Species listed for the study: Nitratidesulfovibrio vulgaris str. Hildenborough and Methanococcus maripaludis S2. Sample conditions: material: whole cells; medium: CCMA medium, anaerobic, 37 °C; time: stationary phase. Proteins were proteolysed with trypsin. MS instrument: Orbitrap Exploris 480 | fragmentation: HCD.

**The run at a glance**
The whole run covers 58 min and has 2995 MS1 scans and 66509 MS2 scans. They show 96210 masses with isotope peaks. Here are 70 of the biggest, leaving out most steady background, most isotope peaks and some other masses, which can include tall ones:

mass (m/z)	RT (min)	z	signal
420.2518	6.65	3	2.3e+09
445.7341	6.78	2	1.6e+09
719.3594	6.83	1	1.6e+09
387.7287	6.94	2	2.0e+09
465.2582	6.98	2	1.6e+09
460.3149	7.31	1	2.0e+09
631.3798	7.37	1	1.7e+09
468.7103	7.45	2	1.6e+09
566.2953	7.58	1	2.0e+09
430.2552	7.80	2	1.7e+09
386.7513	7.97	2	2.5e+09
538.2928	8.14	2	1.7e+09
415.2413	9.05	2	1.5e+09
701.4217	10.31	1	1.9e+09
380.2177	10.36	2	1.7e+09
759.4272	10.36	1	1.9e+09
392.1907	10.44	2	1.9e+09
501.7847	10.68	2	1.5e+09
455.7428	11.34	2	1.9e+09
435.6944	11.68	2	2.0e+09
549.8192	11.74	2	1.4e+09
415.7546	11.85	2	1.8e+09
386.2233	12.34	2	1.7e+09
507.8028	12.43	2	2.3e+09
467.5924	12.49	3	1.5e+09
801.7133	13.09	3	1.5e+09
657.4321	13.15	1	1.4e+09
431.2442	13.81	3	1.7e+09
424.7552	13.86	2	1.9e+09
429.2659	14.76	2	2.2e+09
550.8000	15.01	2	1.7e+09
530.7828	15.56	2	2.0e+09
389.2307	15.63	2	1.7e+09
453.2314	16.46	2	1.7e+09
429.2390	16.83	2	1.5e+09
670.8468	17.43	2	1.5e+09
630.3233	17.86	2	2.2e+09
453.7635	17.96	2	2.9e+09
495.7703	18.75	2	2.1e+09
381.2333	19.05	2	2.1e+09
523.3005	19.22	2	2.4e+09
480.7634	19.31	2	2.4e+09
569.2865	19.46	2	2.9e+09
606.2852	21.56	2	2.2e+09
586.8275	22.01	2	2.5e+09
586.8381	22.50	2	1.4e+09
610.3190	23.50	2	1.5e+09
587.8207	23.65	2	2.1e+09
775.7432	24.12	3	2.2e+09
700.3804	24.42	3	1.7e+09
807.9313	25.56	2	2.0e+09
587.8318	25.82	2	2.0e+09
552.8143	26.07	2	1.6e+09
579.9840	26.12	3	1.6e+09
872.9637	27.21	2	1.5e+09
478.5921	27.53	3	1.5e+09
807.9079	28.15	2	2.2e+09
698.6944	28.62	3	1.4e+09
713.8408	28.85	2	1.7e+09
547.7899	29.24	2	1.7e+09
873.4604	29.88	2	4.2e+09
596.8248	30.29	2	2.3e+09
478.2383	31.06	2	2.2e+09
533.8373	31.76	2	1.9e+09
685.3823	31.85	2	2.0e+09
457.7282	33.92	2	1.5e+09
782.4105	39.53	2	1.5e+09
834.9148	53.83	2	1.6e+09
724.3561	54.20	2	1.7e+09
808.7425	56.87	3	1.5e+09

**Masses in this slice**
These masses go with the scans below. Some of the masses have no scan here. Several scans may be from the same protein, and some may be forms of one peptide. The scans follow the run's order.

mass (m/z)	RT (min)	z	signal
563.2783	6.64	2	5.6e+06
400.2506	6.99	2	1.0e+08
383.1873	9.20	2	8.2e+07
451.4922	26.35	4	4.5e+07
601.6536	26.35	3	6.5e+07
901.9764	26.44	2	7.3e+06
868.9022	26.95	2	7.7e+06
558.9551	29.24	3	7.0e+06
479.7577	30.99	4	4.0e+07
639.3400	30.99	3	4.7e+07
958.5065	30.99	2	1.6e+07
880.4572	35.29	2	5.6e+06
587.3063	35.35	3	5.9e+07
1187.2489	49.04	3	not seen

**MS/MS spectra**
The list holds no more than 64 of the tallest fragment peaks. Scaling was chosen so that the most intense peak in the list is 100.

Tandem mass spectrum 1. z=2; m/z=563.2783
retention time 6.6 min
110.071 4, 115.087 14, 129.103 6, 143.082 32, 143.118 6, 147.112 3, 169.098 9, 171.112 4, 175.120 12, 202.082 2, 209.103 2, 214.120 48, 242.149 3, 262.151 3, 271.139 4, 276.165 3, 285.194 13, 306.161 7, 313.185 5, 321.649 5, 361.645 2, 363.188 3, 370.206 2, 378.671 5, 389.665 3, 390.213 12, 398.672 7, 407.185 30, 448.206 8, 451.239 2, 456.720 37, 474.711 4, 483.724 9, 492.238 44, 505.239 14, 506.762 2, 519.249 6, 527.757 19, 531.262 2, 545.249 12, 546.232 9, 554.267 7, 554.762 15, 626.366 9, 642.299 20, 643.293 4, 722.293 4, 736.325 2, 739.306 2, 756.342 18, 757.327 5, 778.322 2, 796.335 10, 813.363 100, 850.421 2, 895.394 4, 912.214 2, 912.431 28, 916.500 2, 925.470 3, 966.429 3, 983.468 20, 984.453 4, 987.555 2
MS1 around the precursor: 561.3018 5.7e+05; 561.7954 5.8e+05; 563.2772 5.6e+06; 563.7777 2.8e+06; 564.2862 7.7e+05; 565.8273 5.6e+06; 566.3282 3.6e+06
Matched peaks: {"y1 +R": 175.120, "y2 +T": 276.165, "y3 +N": 390.213, "y4 +D": 505.239, "y5 +H": 642.299, "y5 2+": 321.649, "y6 +N": 756.342, "y6 2+": 378.671, "y7 +G": 813.363, "y7 2+": 407.185, "y8 +V": 912.431, "y8 2+": 456.720, "y9 +A": 983.468, "y9 2+": 492.238, "y10 2+ +A": 527.757, "b2 +AA": 143.082, "b3 +A": 214.120, "b4 +V": 313.185, "b5 +G": 370.206, "y7-NH3": 796.335, "y7-NH3 2+": 398.672, "y8-NH3 2+": 448.206, "y9-NH3 2+": 483.724, "y10-NH3 2+": 519.249, "a2": 115.087, "a4": 285.194, "parent-H2O 2+": 554.267, "parent-NH3 2+": 554.762, "int AV-CO": 143.118, "int AV": 171.112, "int AAV": 242.149, "int VGN": 271.139, "imm(H)": 110.071}
Matches:
  AAAVGNHDNTR | 99%
Protein: Uncharacterized protein (Dvul_2712, A0A0H3ABL8, Nitratidesulfovibrio vulgaris)

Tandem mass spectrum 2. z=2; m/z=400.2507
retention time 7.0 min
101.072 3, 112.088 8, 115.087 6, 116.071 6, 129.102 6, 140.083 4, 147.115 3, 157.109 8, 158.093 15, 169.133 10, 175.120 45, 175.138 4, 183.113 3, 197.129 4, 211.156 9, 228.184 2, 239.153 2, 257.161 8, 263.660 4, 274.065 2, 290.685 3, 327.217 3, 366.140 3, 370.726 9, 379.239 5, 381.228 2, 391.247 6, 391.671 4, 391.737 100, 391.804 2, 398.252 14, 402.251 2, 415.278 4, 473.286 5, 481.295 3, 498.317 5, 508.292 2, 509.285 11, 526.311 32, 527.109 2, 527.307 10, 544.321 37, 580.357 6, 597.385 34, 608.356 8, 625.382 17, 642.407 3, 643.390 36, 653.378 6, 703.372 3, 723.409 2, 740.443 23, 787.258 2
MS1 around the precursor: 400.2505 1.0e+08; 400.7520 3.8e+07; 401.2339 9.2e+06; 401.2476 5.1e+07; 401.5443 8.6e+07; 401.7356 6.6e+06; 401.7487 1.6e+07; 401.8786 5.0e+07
Matched peaks: {"y1 +R": 175.120, "y3 +QV": 402.251, "y4 +A": 473.286, "y5 +A": 544.321, "y6 +V": 643.390, "b3 +RVA": 327.217, "b4 +A": 398.252, "b5 +Q": 526.311, "b5 2+": 263.660, "b6 +V": 625.382, "y1-H2O": 157.109, "y1-NH3": 158.093, "y2-NH3": 257.161, "b2-NH3": 239.153, "b4-NH3": 381.228, "b5-NH3": 509.285, "b6-NH3": 608.356, "a2": 228.184, "a5": 498.317, "a6": 597.385, "parent-H2O 2+": 391.247, "parent-NH3 2+": 391.737, "imm(Q)": 101.072, "imm(R-NH3)": 112.088}
Matches:
  RVAAQVR | 99%
Protein: Uncharacterized protein (Dvul_2712, A0A0H3ABL8, Nitratidesulfovibrio vulgaris)

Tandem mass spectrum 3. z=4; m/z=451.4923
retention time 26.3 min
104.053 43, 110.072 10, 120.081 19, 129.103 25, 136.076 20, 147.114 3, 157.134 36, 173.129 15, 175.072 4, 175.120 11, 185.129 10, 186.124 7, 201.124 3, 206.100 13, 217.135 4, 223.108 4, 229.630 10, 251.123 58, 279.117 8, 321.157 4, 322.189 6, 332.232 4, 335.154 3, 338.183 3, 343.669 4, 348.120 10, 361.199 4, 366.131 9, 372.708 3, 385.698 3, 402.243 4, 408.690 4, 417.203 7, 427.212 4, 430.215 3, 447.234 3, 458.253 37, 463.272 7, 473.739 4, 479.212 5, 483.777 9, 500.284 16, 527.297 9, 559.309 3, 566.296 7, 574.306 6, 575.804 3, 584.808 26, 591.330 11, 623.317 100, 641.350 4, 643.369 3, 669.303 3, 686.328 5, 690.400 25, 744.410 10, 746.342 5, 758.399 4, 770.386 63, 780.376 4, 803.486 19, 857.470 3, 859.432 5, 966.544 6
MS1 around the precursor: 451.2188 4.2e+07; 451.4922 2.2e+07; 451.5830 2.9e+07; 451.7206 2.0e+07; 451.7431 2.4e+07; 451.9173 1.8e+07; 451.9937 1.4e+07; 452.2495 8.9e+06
Matched peaks: {"y1 +R": 175.120, "y2 +W": 361.199, "y3 +P": 458.253, "y3 2+": 229.630, "y5 +GK": 643.369, "y5 2+": 322.189, "y6 +D": 758.399, "y7 +V": 857.470, "y9 2+ +FI": 559.309, "b2 +KG": 186.124, "b6": 686.328, "b6 2+": 343.669, "b7 2+ +F": 417.203, "b8 2+ +I": 473.739, "b6-NH3": 669.303, "b6-NH3 2+": 335.154, "b7-NH3 2+": 408.690, "parent-NH3 4+": 447.234, "imm(H)": 110.072, "imm(F)": 120.081}
Matches:
  KGDTFHFIVDGKPWR | 99%
Protein: Uncharacterized protein (Dvul_2712, A0A0H3ABL8, Nitratidesulfovibrio vulgaris)
Another precursor seems to contribute: ALDSYLVQMGKK (3+, m/z 451.58): y1 147.114, b2 185.129, y3 332.232, y4 463.272, y5 591.330, y6 690.400, y7 803.486, y8 966.544

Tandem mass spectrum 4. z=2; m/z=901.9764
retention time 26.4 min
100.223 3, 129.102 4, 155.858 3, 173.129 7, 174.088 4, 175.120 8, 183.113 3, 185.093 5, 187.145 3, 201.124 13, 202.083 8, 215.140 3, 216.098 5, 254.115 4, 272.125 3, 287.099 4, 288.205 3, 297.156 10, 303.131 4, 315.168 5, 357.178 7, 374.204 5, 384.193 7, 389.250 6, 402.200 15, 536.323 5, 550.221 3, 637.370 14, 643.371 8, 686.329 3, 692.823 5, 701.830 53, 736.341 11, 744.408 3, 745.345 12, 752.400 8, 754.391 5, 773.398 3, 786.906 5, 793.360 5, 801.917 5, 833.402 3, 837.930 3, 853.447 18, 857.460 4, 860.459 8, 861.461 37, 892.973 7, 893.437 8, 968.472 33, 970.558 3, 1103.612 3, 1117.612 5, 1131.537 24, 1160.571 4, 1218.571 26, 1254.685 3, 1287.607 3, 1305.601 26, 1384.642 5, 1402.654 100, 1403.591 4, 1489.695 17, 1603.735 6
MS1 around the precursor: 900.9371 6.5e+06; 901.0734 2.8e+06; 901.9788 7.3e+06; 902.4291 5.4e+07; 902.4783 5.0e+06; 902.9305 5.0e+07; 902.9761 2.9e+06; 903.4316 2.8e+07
The same neutral mass as scan 3, in a different charge state and at about the same time. Recurring here: scan 3's b6, y1, y5 and y7.
Matched peaks: {"y1 +R": 175.120, "y5": 643.371, "y7 +VD": 857.460, "y8 +I": 970.558, "y9 +F": 1117.612, "y10 +H": 1254.685, "y14 2+": 837.930, "b4": 402.200, "b6 +FH": 686.329, "b7 +F": 833.402, "b10 +IVD": 1160.571, "b4-H2O": 384.193, "a4": 374.204, "parent-H2O 2+": 892.973}
Matches:
  KGDTFHFIVDGKPWR | 90%
Protein: Uncharacterized protein (Dvul_2712, A0A0H3ABL8, Nitratidesulfovibrio vulgaris)
Another precursor seems to contribute: VTNSPSSYDTDTFTIR (2+, m/z 902.43): b2 201.124, y2 288.205, b3 315.168, y3 389.250, y4 536.323, y5 637.370, y6 752.400, y7 853.447, y8 968.472, y9 1131.537, y10 1218.571, y11 1305.601, y12 1402.654, y13 1489.695, y14 1603.735

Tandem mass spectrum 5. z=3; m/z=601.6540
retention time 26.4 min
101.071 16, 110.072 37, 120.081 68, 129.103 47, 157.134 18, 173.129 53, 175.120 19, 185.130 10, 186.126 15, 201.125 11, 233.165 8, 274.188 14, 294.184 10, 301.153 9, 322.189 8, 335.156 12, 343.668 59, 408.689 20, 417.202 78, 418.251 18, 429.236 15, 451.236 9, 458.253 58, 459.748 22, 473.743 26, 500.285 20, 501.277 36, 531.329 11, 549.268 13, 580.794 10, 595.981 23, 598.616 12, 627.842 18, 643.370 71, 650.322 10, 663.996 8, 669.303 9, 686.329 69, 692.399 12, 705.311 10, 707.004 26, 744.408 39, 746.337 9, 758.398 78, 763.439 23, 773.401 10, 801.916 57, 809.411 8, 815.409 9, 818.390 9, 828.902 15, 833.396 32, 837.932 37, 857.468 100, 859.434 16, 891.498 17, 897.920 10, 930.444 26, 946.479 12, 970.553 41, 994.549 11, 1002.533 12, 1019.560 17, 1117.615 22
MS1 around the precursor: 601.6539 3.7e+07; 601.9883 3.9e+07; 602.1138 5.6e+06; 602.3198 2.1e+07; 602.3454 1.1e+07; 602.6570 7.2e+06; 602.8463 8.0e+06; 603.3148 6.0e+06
The same neutral mass as scan 3, in a different charge state and at about the same time. Shared peaks include scan 3's b7 2+, b8 2+, y1, y3, y5, y5 2+, y6 and y7.
Matched peaks: {"y1 +R": 175.120, "y3 +PW": 458.253, "y5 +GK": 643.370, "y5 2+": 322.189, "y6 +D": 758.398, "y7 +V": 857.468, "y7 2+": 429.236, "y8 +I": 970.553, "y9 +F": 1117.615, "y10 2+ +H": 627.842, "y13 2+ +DTF": 809.411, "y14 2+ +G": 837.932, "b2 +KG": 186.126, "b3 +D": 301.153, "b5 +TF": 549.268, "b6 +H": 686.329, "b6 2+": 343.668, "b7 +F": 833.396, "b7 2+": 417.202, "b8 +I": 946.479, "b8 2+": 473.743, "b10 2+ +VD": 580.794, "b6-NH3": 669.303, "b6-NH3 2+": 335.156, "b7-NH3 2+": 408.689, "parent-NH3 3+": 595.981, "imm(H)": 110.072, "imm(F)": 120.081}
Matches:
  KGDTFHFIVDGKPWR | 99%
Protein: Uncharacterized protein (Dvul_2712, A0A0H3ABL8, Nitratidesulfovibrio vulgaris)
Another precursor seems to contribute: AIQQAAEVVFK (2+, m/z 602.34): b2 185.130, y2 294.184, y6 692.399, y7 763.439, y8 891.498, y9 1019.560

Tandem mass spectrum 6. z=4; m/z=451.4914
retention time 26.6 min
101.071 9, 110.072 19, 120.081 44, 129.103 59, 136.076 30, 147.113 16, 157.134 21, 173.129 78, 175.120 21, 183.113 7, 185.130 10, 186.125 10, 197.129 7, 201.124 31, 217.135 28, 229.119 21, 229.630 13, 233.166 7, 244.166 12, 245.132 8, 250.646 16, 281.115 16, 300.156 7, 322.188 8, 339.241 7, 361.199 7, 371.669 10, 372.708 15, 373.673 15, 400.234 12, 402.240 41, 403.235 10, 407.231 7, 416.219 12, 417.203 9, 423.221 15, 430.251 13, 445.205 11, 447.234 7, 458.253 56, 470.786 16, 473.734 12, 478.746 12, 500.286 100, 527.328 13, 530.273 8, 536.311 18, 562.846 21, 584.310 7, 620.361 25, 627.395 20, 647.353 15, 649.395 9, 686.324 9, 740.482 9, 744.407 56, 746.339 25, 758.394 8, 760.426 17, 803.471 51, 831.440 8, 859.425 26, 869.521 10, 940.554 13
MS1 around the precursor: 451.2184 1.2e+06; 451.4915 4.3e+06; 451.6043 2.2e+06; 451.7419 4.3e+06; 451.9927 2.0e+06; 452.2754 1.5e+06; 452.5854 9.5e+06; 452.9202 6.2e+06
The same precursor as scan 3 and at about the same time. Recurring here: that scan's b6, b7 2+, y1, y2, y3, y3 2+, y5 2+ and y6.
Matched peaks: {"y1 +R": 175.120, "y2 +W": 361.199, "y3 +P": 458.253, "y3 2+": 229.630, "y5 2+ +GK": 322.188, "y6 +D": 758.394, "b2 +KG": 186.125, "b6": 686.324, "b7 2+ +F": 417.203, "parent-NH3 4+": 447.234, "imm(H)": 110.072, "imm(F)": 120.081}
Matches:
  KGDTFHFIVDGKPWR | 99%
Protein: Uncharacterized protein (Dvul_2712, A0A0H3ABL8, Nitratidesulfovibrio vulgaris)

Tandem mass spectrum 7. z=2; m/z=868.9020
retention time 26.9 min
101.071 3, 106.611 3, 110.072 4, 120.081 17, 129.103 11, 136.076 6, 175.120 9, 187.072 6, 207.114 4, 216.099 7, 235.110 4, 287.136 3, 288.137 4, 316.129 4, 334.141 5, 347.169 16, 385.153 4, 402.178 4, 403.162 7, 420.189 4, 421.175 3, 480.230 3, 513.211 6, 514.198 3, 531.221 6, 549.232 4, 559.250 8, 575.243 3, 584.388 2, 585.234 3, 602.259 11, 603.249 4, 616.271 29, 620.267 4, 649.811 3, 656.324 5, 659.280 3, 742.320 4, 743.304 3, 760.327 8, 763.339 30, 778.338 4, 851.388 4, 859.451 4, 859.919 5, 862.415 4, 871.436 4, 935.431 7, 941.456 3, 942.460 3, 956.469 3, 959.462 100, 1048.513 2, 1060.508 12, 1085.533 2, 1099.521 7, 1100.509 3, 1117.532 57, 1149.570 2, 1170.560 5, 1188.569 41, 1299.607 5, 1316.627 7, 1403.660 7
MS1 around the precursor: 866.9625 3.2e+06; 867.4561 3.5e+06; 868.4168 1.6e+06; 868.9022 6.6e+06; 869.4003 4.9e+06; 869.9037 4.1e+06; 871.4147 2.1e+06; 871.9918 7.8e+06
Matched peaks: {"y1 +R": 175.120, "y3 +GD": 347.169, "y5 +PD": 559.250, "y6 +G": 616.271, "y7 +F": 763.339, "y8 +V": 862.415, "y9 +P": 959.462, "y9 2+": 480.230, "y10 +T": 1060.508, "y11 +G": 1117.532, "y12 +A": 1188.569, "y13 +Q": 1316.627, "y14 +S": 1403.660, "b2 +EG": 187.072, "b3 +F": 334.141, "b4 +S": 421.175, "b5 +Q": 549.232, "b6 +A": 620.267, "b8 +GT": 778.338, "y9-H2O": 941.456, "y11-H2O": 1099.521, "y11-NH3": 1100.509, "y12-H2O": 1170.560, "y13-NH3": 1299.607, "y13-H2O 2+": 649.811, "b3-H2O": 316.129, "b4-H2O": 403.162, "b5-H2O": 531.221, "b6-H2O": 602.259, "b6-NH3": 603.249, "b7-H2O": 659.280, "b8-H2O": 760.327, "int FS-CO": 207.114, "int SQ": 216.099, "int FS": 235.110, "int SQA": 287.136, "int GFSQ": 420.189, "imm(Q)": 101.071, "imm(F)": 120.081, "y9-H2O M+1": 942.460}
Matches:
  EGFSQAGTPVFGPDGDR | 99%
Protein: Uncharacterized protein (Dvul_2712, A0A0H3ABL8, Nitratidesulfovibrio vulgaris)

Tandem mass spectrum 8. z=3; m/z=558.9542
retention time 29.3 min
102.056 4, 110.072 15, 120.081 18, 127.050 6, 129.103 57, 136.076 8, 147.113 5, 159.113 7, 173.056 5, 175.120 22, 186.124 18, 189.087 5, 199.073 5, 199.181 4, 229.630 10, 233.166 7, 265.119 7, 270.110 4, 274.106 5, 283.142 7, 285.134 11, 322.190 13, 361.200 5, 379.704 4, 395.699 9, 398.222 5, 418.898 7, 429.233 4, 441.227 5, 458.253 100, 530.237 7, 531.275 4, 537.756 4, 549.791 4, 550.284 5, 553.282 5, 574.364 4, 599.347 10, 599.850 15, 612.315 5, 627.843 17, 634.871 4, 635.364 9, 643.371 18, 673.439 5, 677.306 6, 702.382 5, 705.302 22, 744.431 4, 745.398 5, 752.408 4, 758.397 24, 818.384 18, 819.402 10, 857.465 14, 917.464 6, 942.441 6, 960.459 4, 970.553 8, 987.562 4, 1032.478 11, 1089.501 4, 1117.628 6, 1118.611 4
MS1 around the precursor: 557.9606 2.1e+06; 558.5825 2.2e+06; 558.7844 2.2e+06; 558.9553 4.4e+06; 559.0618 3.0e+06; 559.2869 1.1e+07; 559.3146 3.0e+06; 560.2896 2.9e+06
Against scan 6, this peptide measures about 128.10 Da lighter. The peaks in common include that scan's y1, y2, y3, y3 2+, y5 2+ and y6.
Matched peaks: {"y1 +R": 175.120, "y2 +W": 361.200, "y3 +P": 458.253, "y3 2+": 229.630, "y5 +GK": 643.371, "y5 2+": 322.190, "y6 +D": 758.397, "y6 2+": 379.704, "y7 +V": 857.465, "y7 2+": 429.233, "y8 +I": 970.553, "y9 +F": 1117.628, "y10 2+ +H": 627.843, "b2 +GD": 173.056, "b3 +T": 274.106, "b6 +FHF": 705.302, "b7 +I": 818.384, "b8 +V": 917.464, "b9 +D": 1032.478, "b10 +G": 1089.501, "y3-NH3": 441.227, "a6": 677.306, "parent-NH3 3+": 553.282, "int GK": 186.124, "int FH": 285.134, "int HFI": 398.222, "imm(H)": 110.072, "imm(F)": 120.081}
Matches:
  GDTFHFIVDGKPWR | 99%
Protein: Uncharacterized protein (Dvul_2712, A0A0H3ABL8, Nitratidesulfovibrio vulgaris)

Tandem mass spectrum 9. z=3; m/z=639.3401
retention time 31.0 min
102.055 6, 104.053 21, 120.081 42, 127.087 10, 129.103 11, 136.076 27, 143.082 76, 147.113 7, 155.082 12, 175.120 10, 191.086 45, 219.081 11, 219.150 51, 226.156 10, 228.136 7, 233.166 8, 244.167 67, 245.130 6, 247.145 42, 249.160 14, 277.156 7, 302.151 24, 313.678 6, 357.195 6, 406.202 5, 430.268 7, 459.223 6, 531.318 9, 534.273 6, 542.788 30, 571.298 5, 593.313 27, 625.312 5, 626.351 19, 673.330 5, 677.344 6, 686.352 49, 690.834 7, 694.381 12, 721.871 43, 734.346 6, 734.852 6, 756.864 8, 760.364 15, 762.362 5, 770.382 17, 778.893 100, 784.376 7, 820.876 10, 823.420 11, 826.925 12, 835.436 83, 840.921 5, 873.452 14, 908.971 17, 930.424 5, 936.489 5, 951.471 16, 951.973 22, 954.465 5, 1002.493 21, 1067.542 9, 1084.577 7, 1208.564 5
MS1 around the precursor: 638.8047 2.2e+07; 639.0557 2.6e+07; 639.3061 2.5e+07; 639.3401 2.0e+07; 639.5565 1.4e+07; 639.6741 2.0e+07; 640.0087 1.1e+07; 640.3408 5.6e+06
Matched peaks: {"y1 +R": 175.120, "y5": 626.351, "y5 2+": 313.678, "y9": 1084.577, "y9 2+": 542.788, "y10 2+ +T": 593.313, "y11 2+ +W": 686.352, "y12 2+ +A": 721.871, "y13 2+ +N": 778.893, "y14 2+ +I": 835.436, "y15 2+ +F": 908.971, "b2 +VF": 247.145, "y9-NH3": 1067.542, "y9-NH3 2+": 534.273, "y11-H2O 2+": 677.344, "y13-NH3 2+": 770.382, "y14-NH3 2+": 826.925, "a2": 219.150, "int IN": 228.136, "int PVFD": 459.223, "imm(F)": 120.081}
Matches:
  VFINAWTPVFDTHGRR | 99%
Protein: Uncharacterized protein (Dvul_2712, A0A0H3ABL8, Nitratidesulfovibrio vulgaris)
Another precursor seems to contribute: SMGPFMPHRLPESMMEYTSVPK (4+, m/z 638.80): y1 147.113, b2 219.081, y2 244.167, y4 430.268, y5 531.318, y6 694.381, y7 823.420, y8 954.465

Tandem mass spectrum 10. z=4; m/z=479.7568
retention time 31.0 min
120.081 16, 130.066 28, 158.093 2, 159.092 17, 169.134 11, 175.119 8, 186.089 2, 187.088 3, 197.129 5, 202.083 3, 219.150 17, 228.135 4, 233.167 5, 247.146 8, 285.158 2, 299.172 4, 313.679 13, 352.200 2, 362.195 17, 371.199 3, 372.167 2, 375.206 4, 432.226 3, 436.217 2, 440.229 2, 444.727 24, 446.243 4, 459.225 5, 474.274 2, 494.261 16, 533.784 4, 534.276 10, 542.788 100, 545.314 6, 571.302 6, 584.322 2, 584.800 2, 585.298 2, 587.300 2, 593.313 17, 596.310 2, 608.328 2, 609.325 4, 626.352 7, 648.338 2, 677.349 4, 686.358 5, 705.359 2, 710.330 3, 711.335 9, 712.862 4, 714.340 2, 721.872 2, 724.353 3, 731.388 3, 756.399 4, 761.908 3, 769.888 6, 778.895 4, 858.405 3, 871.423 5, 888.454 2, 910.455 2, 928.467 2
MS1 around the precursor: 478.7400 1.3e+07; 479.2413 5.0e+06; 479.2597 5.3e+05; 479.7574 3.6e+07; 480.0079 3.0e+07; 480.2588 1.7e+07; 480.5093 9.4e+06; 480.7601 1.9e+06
The same neutral mass as scan 9, in a different charge state and at about the same time. Recurring here: that scan's y1, y5, y5 2+, y9 2+, y10 2+, y11 2+, y12 2+ and y13 2+.
Matched peaks: {"y1 +R": 175.119, "y5": 626.352, "y5 2+": 313.679, "y7 +FD": 888.454, "y7 2+": 444.727, "y8 2+ +V": 494.261, "y9 2+ +P": 542.788, "y9 3+": 362.195, "y10 2+ +T": 593.313, "y11 2+ +W": 686.358, "y12 2+ +A": 721.872, "y13 2+ +N": 778.895, "b2 +VF": 247.146, "b4 +IN": 474.274, "b5 +A": 545.314, "b6 +W": 731.388, "y1-NH3": 158.093, "y5-NH3": 609.325, "y6-NH3": 724.353, "y7-NH3": 871.423, "y7-NH3 2+": 436.217, "y9-H2O 2+": 533.784, "y9-NH3 2+": 534.276, "y10-NH3 2+": 584.800, "y11-H2O 2+": 677.349, "y12-H2O 2+": 712.862, "y13-H2O 2+": 769.888, "a2": 219.150, "int PV-CO": 169.134, "int NA": 186.089, "int PV": 197.129, "int IN": 228.135, "int INA": 299.172, "int NAW": 372.167, "int FIN": 375.206, "int FINA": 446.243, "int PVFD": 459.225, "imm(F)": 120.081, "imm(W)": 159.092, "y10-NH3 2+ M+1": 585.298}
Matches:
  VFINAWTPVFDTHGRR | 99%
Protein: Uncharacterized protein (Dvul_2712, A0A0H3ABL8, Nitratidesulfovibrio vulgaris)

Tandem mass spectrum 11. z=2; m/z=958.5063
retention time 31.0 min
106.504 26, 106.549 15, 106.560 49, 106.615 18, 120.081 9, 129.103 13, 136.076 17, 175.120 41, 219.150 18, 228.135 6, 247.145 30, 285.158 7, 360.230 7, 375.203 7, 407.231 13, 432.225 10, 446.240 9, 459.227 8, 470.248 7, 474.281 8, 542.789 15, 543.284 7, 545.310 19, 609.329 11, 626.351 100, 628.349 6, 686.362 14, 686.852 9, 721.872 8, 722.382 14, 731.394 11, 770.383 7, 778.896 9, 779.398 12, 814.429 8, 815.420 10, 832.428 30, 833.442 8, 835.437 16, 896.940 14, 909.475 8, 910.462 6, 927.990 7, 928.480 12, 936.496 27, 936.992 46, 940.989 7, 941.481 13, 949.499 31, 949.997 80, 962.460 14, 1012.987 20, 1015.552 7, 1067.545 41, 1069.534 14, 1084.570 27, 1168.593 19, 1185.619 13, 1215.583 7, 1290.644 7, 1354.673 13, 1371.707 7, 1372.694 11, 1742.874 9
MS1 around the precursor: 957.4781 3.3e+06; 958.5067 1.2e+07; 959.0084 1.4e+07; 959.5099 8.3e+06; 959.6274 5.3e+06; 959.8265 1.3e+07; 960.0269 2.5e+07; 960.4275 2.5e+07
The same neutral mass as scan 10, in a different charge state and at about the same time. Shared peaks include that scan's b2, b5, b6, y1, y5, y9 2+, y12 2+ and y13 2+.
Matched peaks: {"y1 +R": 175.120, "y5": 626.351, "y9": 1084.570, "y9 2+": 542.789, "y10 +T": 1185.619, "y11 +W": 1371.707, "y12 2+ +A": 721.872, "y13 2+ +N": 778.896, "y14 2+ +I": 835.437, "b2 +VF": 247.145, "b3 +I": 360.230, "b5 +NA": 545.310, "b6 +W": 731.394, "y5-NH3": 609.329, "y9-NH3": 1067.545, "y10-NH3": 1168.593, "y11-NH3": 1354.673, "y13-NH3 2+": 770.383, "b7-H2O": 814.429, "b7-NH3": 815.420, "a2": 219.150, "parent-H2O 2+": 949.499, "parent-NH3 2+": 949.997, "int IN": 228.135, "int FIN": 375.203, "int FINA": 446.240, "int PVFD": 459.227, "imm(F)": 120.081, "y13 2+ M+1": 779.398}
Matches:
  VFINAWTPVFDTHGRR | 99%
Protein: Uncharacterized protein (Dvul_2712, A0A0H3ABL8, Nitratidesulfovibrio vulgaris)

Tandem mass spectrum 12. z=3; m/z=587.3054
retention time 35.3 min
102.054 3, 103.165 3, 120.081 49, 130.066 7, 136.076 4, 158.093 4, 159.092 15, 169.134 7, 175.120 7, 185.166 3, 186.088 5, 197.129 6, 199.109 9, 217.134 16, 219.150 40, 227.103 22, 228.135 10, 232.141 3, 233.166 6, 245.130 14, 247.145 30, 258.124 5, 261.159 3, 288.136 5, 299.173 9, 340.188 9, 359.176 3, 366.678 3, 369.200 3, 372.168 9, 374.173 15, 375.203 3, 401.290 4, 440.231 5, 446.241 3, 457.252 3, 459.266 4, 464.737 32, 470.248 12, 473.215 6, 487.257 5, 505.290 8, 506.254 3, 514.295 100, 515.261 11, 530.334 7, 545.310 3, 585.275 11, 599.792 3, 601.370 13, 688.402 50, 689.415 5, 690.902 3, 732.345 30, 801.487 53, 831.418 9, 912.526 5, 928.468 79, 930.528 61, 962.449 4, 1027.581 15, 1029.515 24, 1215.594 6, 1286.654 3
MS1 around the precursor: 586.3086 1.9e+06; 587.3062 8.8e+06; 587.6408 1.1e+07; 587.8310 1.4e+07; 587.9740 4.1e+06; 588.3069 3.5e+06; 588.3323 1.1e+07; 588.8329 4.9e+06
Compared with scan 11, this peptide measures about 156.10 Da lighter. The peaks in common include that scan's b2, b5 and y1. Shifted by that mass, divided by the ion's charge: scan 11's y5 to 470.248 (y4 here), y9 to 928.468 (y8 here), y9 2+ to 464.737 (y8 2+ here), y10 to 1029.515 (y9 here), y11 to 1215.594 (y10 here).
Matched peaks: {"y1 +R": 175.120, "y2 +G": 232.141, "y3 +H": 369.200, "y4 +T": 470.248, "y5 +D": 585.275, "y6 +F": 732.345, "y6 2+": 366.678, "y7 +V": 831.418, "y8 +P": 928.468, "y8 2+": 464.737, "y9 +T": 1029.515, "y9 2+": 515.261, "y10 +W": 1215.594, "b2 +VF": 247.145, "b5 +INA": 545.310, "y1-NH3": 158.093, "y9-H2O 2+": 506.254, "y10-NH3 2+": 599.792, "a2": 219.150, "int PV-CO": 169.134, "int NA": 186.088, "int PV": 197.129, "int TP": 199.109, "int IN": 228.135, "int FI-CO": 233.166, "int AW": 258.124, "int FI": 261.159, "int WT": 288.136, "int INA": 299.173, "int AWT": 359.176, "int NAW": 372.168, "int FIN": 375.203, "int FINA": 446.241, "int NAWT": 473.215, "imm(F)": 120.081, "imm(W)": 159.092}
Matches:
  VFINAWTPVFDTHGR | 99%
Protein: Uncharacterized protein (Dvul_2712, A0A0H3ABL8, Nitratidesulfovibrio vulgaris)
Another precursor seems to contribute: FPELSAELLR (2+, m/z 587.83): b2 245.130, b3 374.173, y3 401.290, b4 487.257, y4 530.334, y5 601.370, y6 688.402, y7 801.487, y8 930.528, y9 1027.581

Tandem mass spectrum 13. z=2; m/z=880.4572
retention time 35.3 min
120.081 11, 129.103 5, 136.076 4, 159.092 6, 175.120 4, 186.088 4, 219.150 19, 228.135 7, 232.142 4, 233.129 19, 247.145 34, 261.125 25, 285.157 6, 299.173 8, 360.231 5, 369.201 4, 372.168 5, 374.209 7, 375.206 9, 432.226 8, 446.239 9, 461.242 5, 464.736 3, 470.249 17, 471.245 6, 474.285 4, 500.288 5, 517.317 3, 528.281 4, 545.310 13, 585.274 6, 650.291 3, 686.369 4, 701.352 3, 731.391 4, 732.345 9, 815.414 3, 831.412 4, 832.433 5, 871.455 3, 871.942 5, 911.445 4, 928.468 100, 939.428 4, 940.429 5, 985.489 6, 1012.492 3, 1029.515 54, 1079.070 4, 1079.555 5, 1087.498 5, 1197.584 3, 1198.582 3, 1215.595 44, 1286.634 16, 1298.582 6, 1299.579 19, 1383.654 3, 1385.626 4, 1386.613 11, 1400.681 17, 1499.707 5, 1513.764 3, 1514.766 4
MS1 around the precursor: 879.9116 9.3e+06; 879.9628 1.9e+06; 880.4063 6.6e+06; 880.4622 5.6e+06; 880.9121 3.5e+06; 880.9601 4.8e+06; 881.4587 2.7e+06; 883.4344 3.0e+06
The same neutral mass as scan 12, in a different charge state and at about the same time. Recurring here: scan 12's y4, y5, y6, y7, y8, y8 2+, y9 and y10.
Matched peaks: {"y1 +R": 175.120, "y2 +G": 232.142, "y3 +H": 369.201, "y4 +T": 470.249, "y5 +D": 585.274, "y6 +F": 732.345, "y7 +V": 831.412, "y8 +P": 928.468, "y8 2+": 464.736, "y9 +T": 1029.515, "y10 +W": 1215.595, "y11 +A": 1286.634, "y12 +N": 1400.681, "y13 +I": 1513.764, "b2 +VF": 247.145, "b3 +I": 360.231, "b5 +NA": 545.310, "b6 +W": 731.391, "b7 +T": 832.433, "y8-NH3": 911.445, "y9-NH3": 1012.492, "y10-H2O": 1197.584, "y12-NH3": 1383.654, "b5-NH3": 528.281, "b7-NH3": 815.414, "a2": 219.150, "a5": 517.317, "parent-H2O 2+": 871.455, "parent-NH3 2+": 871.942, "int NA": 186.088, "int IN": 228.135, "int INA": 299.173, "int NAW": 372.168, "int FIN": 375.206, "int FINA": 446.239, "imm(F)": 120.081, "imm(W)": 159.092, "y10-H2O M+1": 1198.582, "y13 M+1": 1514.766}
Matches:
  VFINAWTPVFDTHGR | 99%
Protein: Uncharacterized protein (Dvul_2712, A0A0H3ABL8, Nitratidesulfovibrio vulgaris)

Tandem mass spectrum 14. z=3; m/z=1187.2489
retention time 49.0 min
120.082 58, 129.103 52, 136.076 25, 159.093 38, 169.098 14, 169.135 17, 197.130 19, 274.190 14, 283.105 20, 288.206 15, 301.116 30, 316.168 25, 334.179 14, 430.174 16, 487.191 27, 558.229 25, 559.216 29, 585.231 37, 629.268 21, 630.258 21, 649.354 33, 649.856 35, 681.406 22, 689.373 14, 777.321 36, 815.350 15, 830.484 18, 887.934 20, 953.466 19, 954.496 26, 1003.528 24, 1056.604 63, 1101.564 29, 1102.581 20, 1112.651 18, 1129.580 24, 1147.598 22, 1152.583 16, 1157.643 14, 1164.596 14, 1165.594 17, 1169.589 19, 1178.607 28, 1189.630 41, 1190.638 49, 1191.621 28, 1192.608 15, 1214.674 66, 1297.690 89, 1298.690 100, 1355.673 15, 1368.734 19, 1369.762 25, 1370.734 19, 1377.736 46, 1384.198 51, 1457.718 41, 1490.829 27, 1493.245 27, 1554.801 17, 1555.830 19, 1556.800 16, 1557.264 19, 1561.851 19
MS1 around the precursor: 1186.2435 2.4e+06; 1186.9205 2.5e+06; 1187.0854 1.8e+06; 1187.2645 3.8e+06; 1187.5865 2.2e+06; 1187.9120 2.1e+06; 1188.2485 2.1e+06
Matched peaks: no ion series assigned
Matches: unidentified

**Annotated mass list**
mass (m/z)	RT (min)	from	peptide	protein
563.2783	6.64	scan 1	AAAVGNHDNTR	Uncharacterized protein (A0A0H3ABL8)
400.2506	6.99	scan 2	RVAAQVR	Uncharacterized protein (A0A0H3ABL8)
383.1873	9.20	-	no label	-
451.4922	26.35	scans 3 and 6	KGDTFHFIVDGKPWR	Uncharacterized protein (A0A0H3ABL8)
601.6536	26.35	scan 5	KGDTFHFIVDGKPWR	Uncharacterized protein (A0A0H3ABL8)
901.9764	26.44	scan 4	KGDTFHFIVDGKPWR	Uncharacterized protein (A0A0H3ABL8)
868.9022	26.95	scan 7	EGFSQAGTPVFGPDGDR	Uncharacterized protein (A0A0H3ABL8)
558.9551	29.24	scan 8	GDTFHFIVDGKPWR	Uncharacterized protein (A0A0H3ABL8)
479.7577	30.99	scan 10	VFINAWTPVFDTHGRR	Uncharacterized protein (A0A0H3ABL8)
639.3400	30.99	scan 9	VFINAWTPVFDTHGRR	Uncharacterized protein (A0A0H3ABL8)
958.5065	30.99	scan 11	VFINAWTPVFDTHGRR	Uncharacterized protein (A0A0H3ABL8)
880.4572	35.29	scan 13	VFINAWTPVFDTHGR	Uncharacterized protein (A0A0H3ABL8)
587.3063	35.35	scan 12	VFINAWTPVFDTHGR	Uncharacterized protein (A0A0H3ABL8)
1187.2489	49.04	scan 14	no label	-

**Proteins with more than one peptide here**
- Scans 1, 2, 3, 4, 5, 6, 7, 8, 9, 10, 11, 12 and 13: 7 peptides of Uncharacterized protein (Dvul_2712, A0A0H3ABL8, Nitratidesulfovibrio vulgaris). These scans cover residues 188-209, 321-331 and 366-397 of its 418 residues.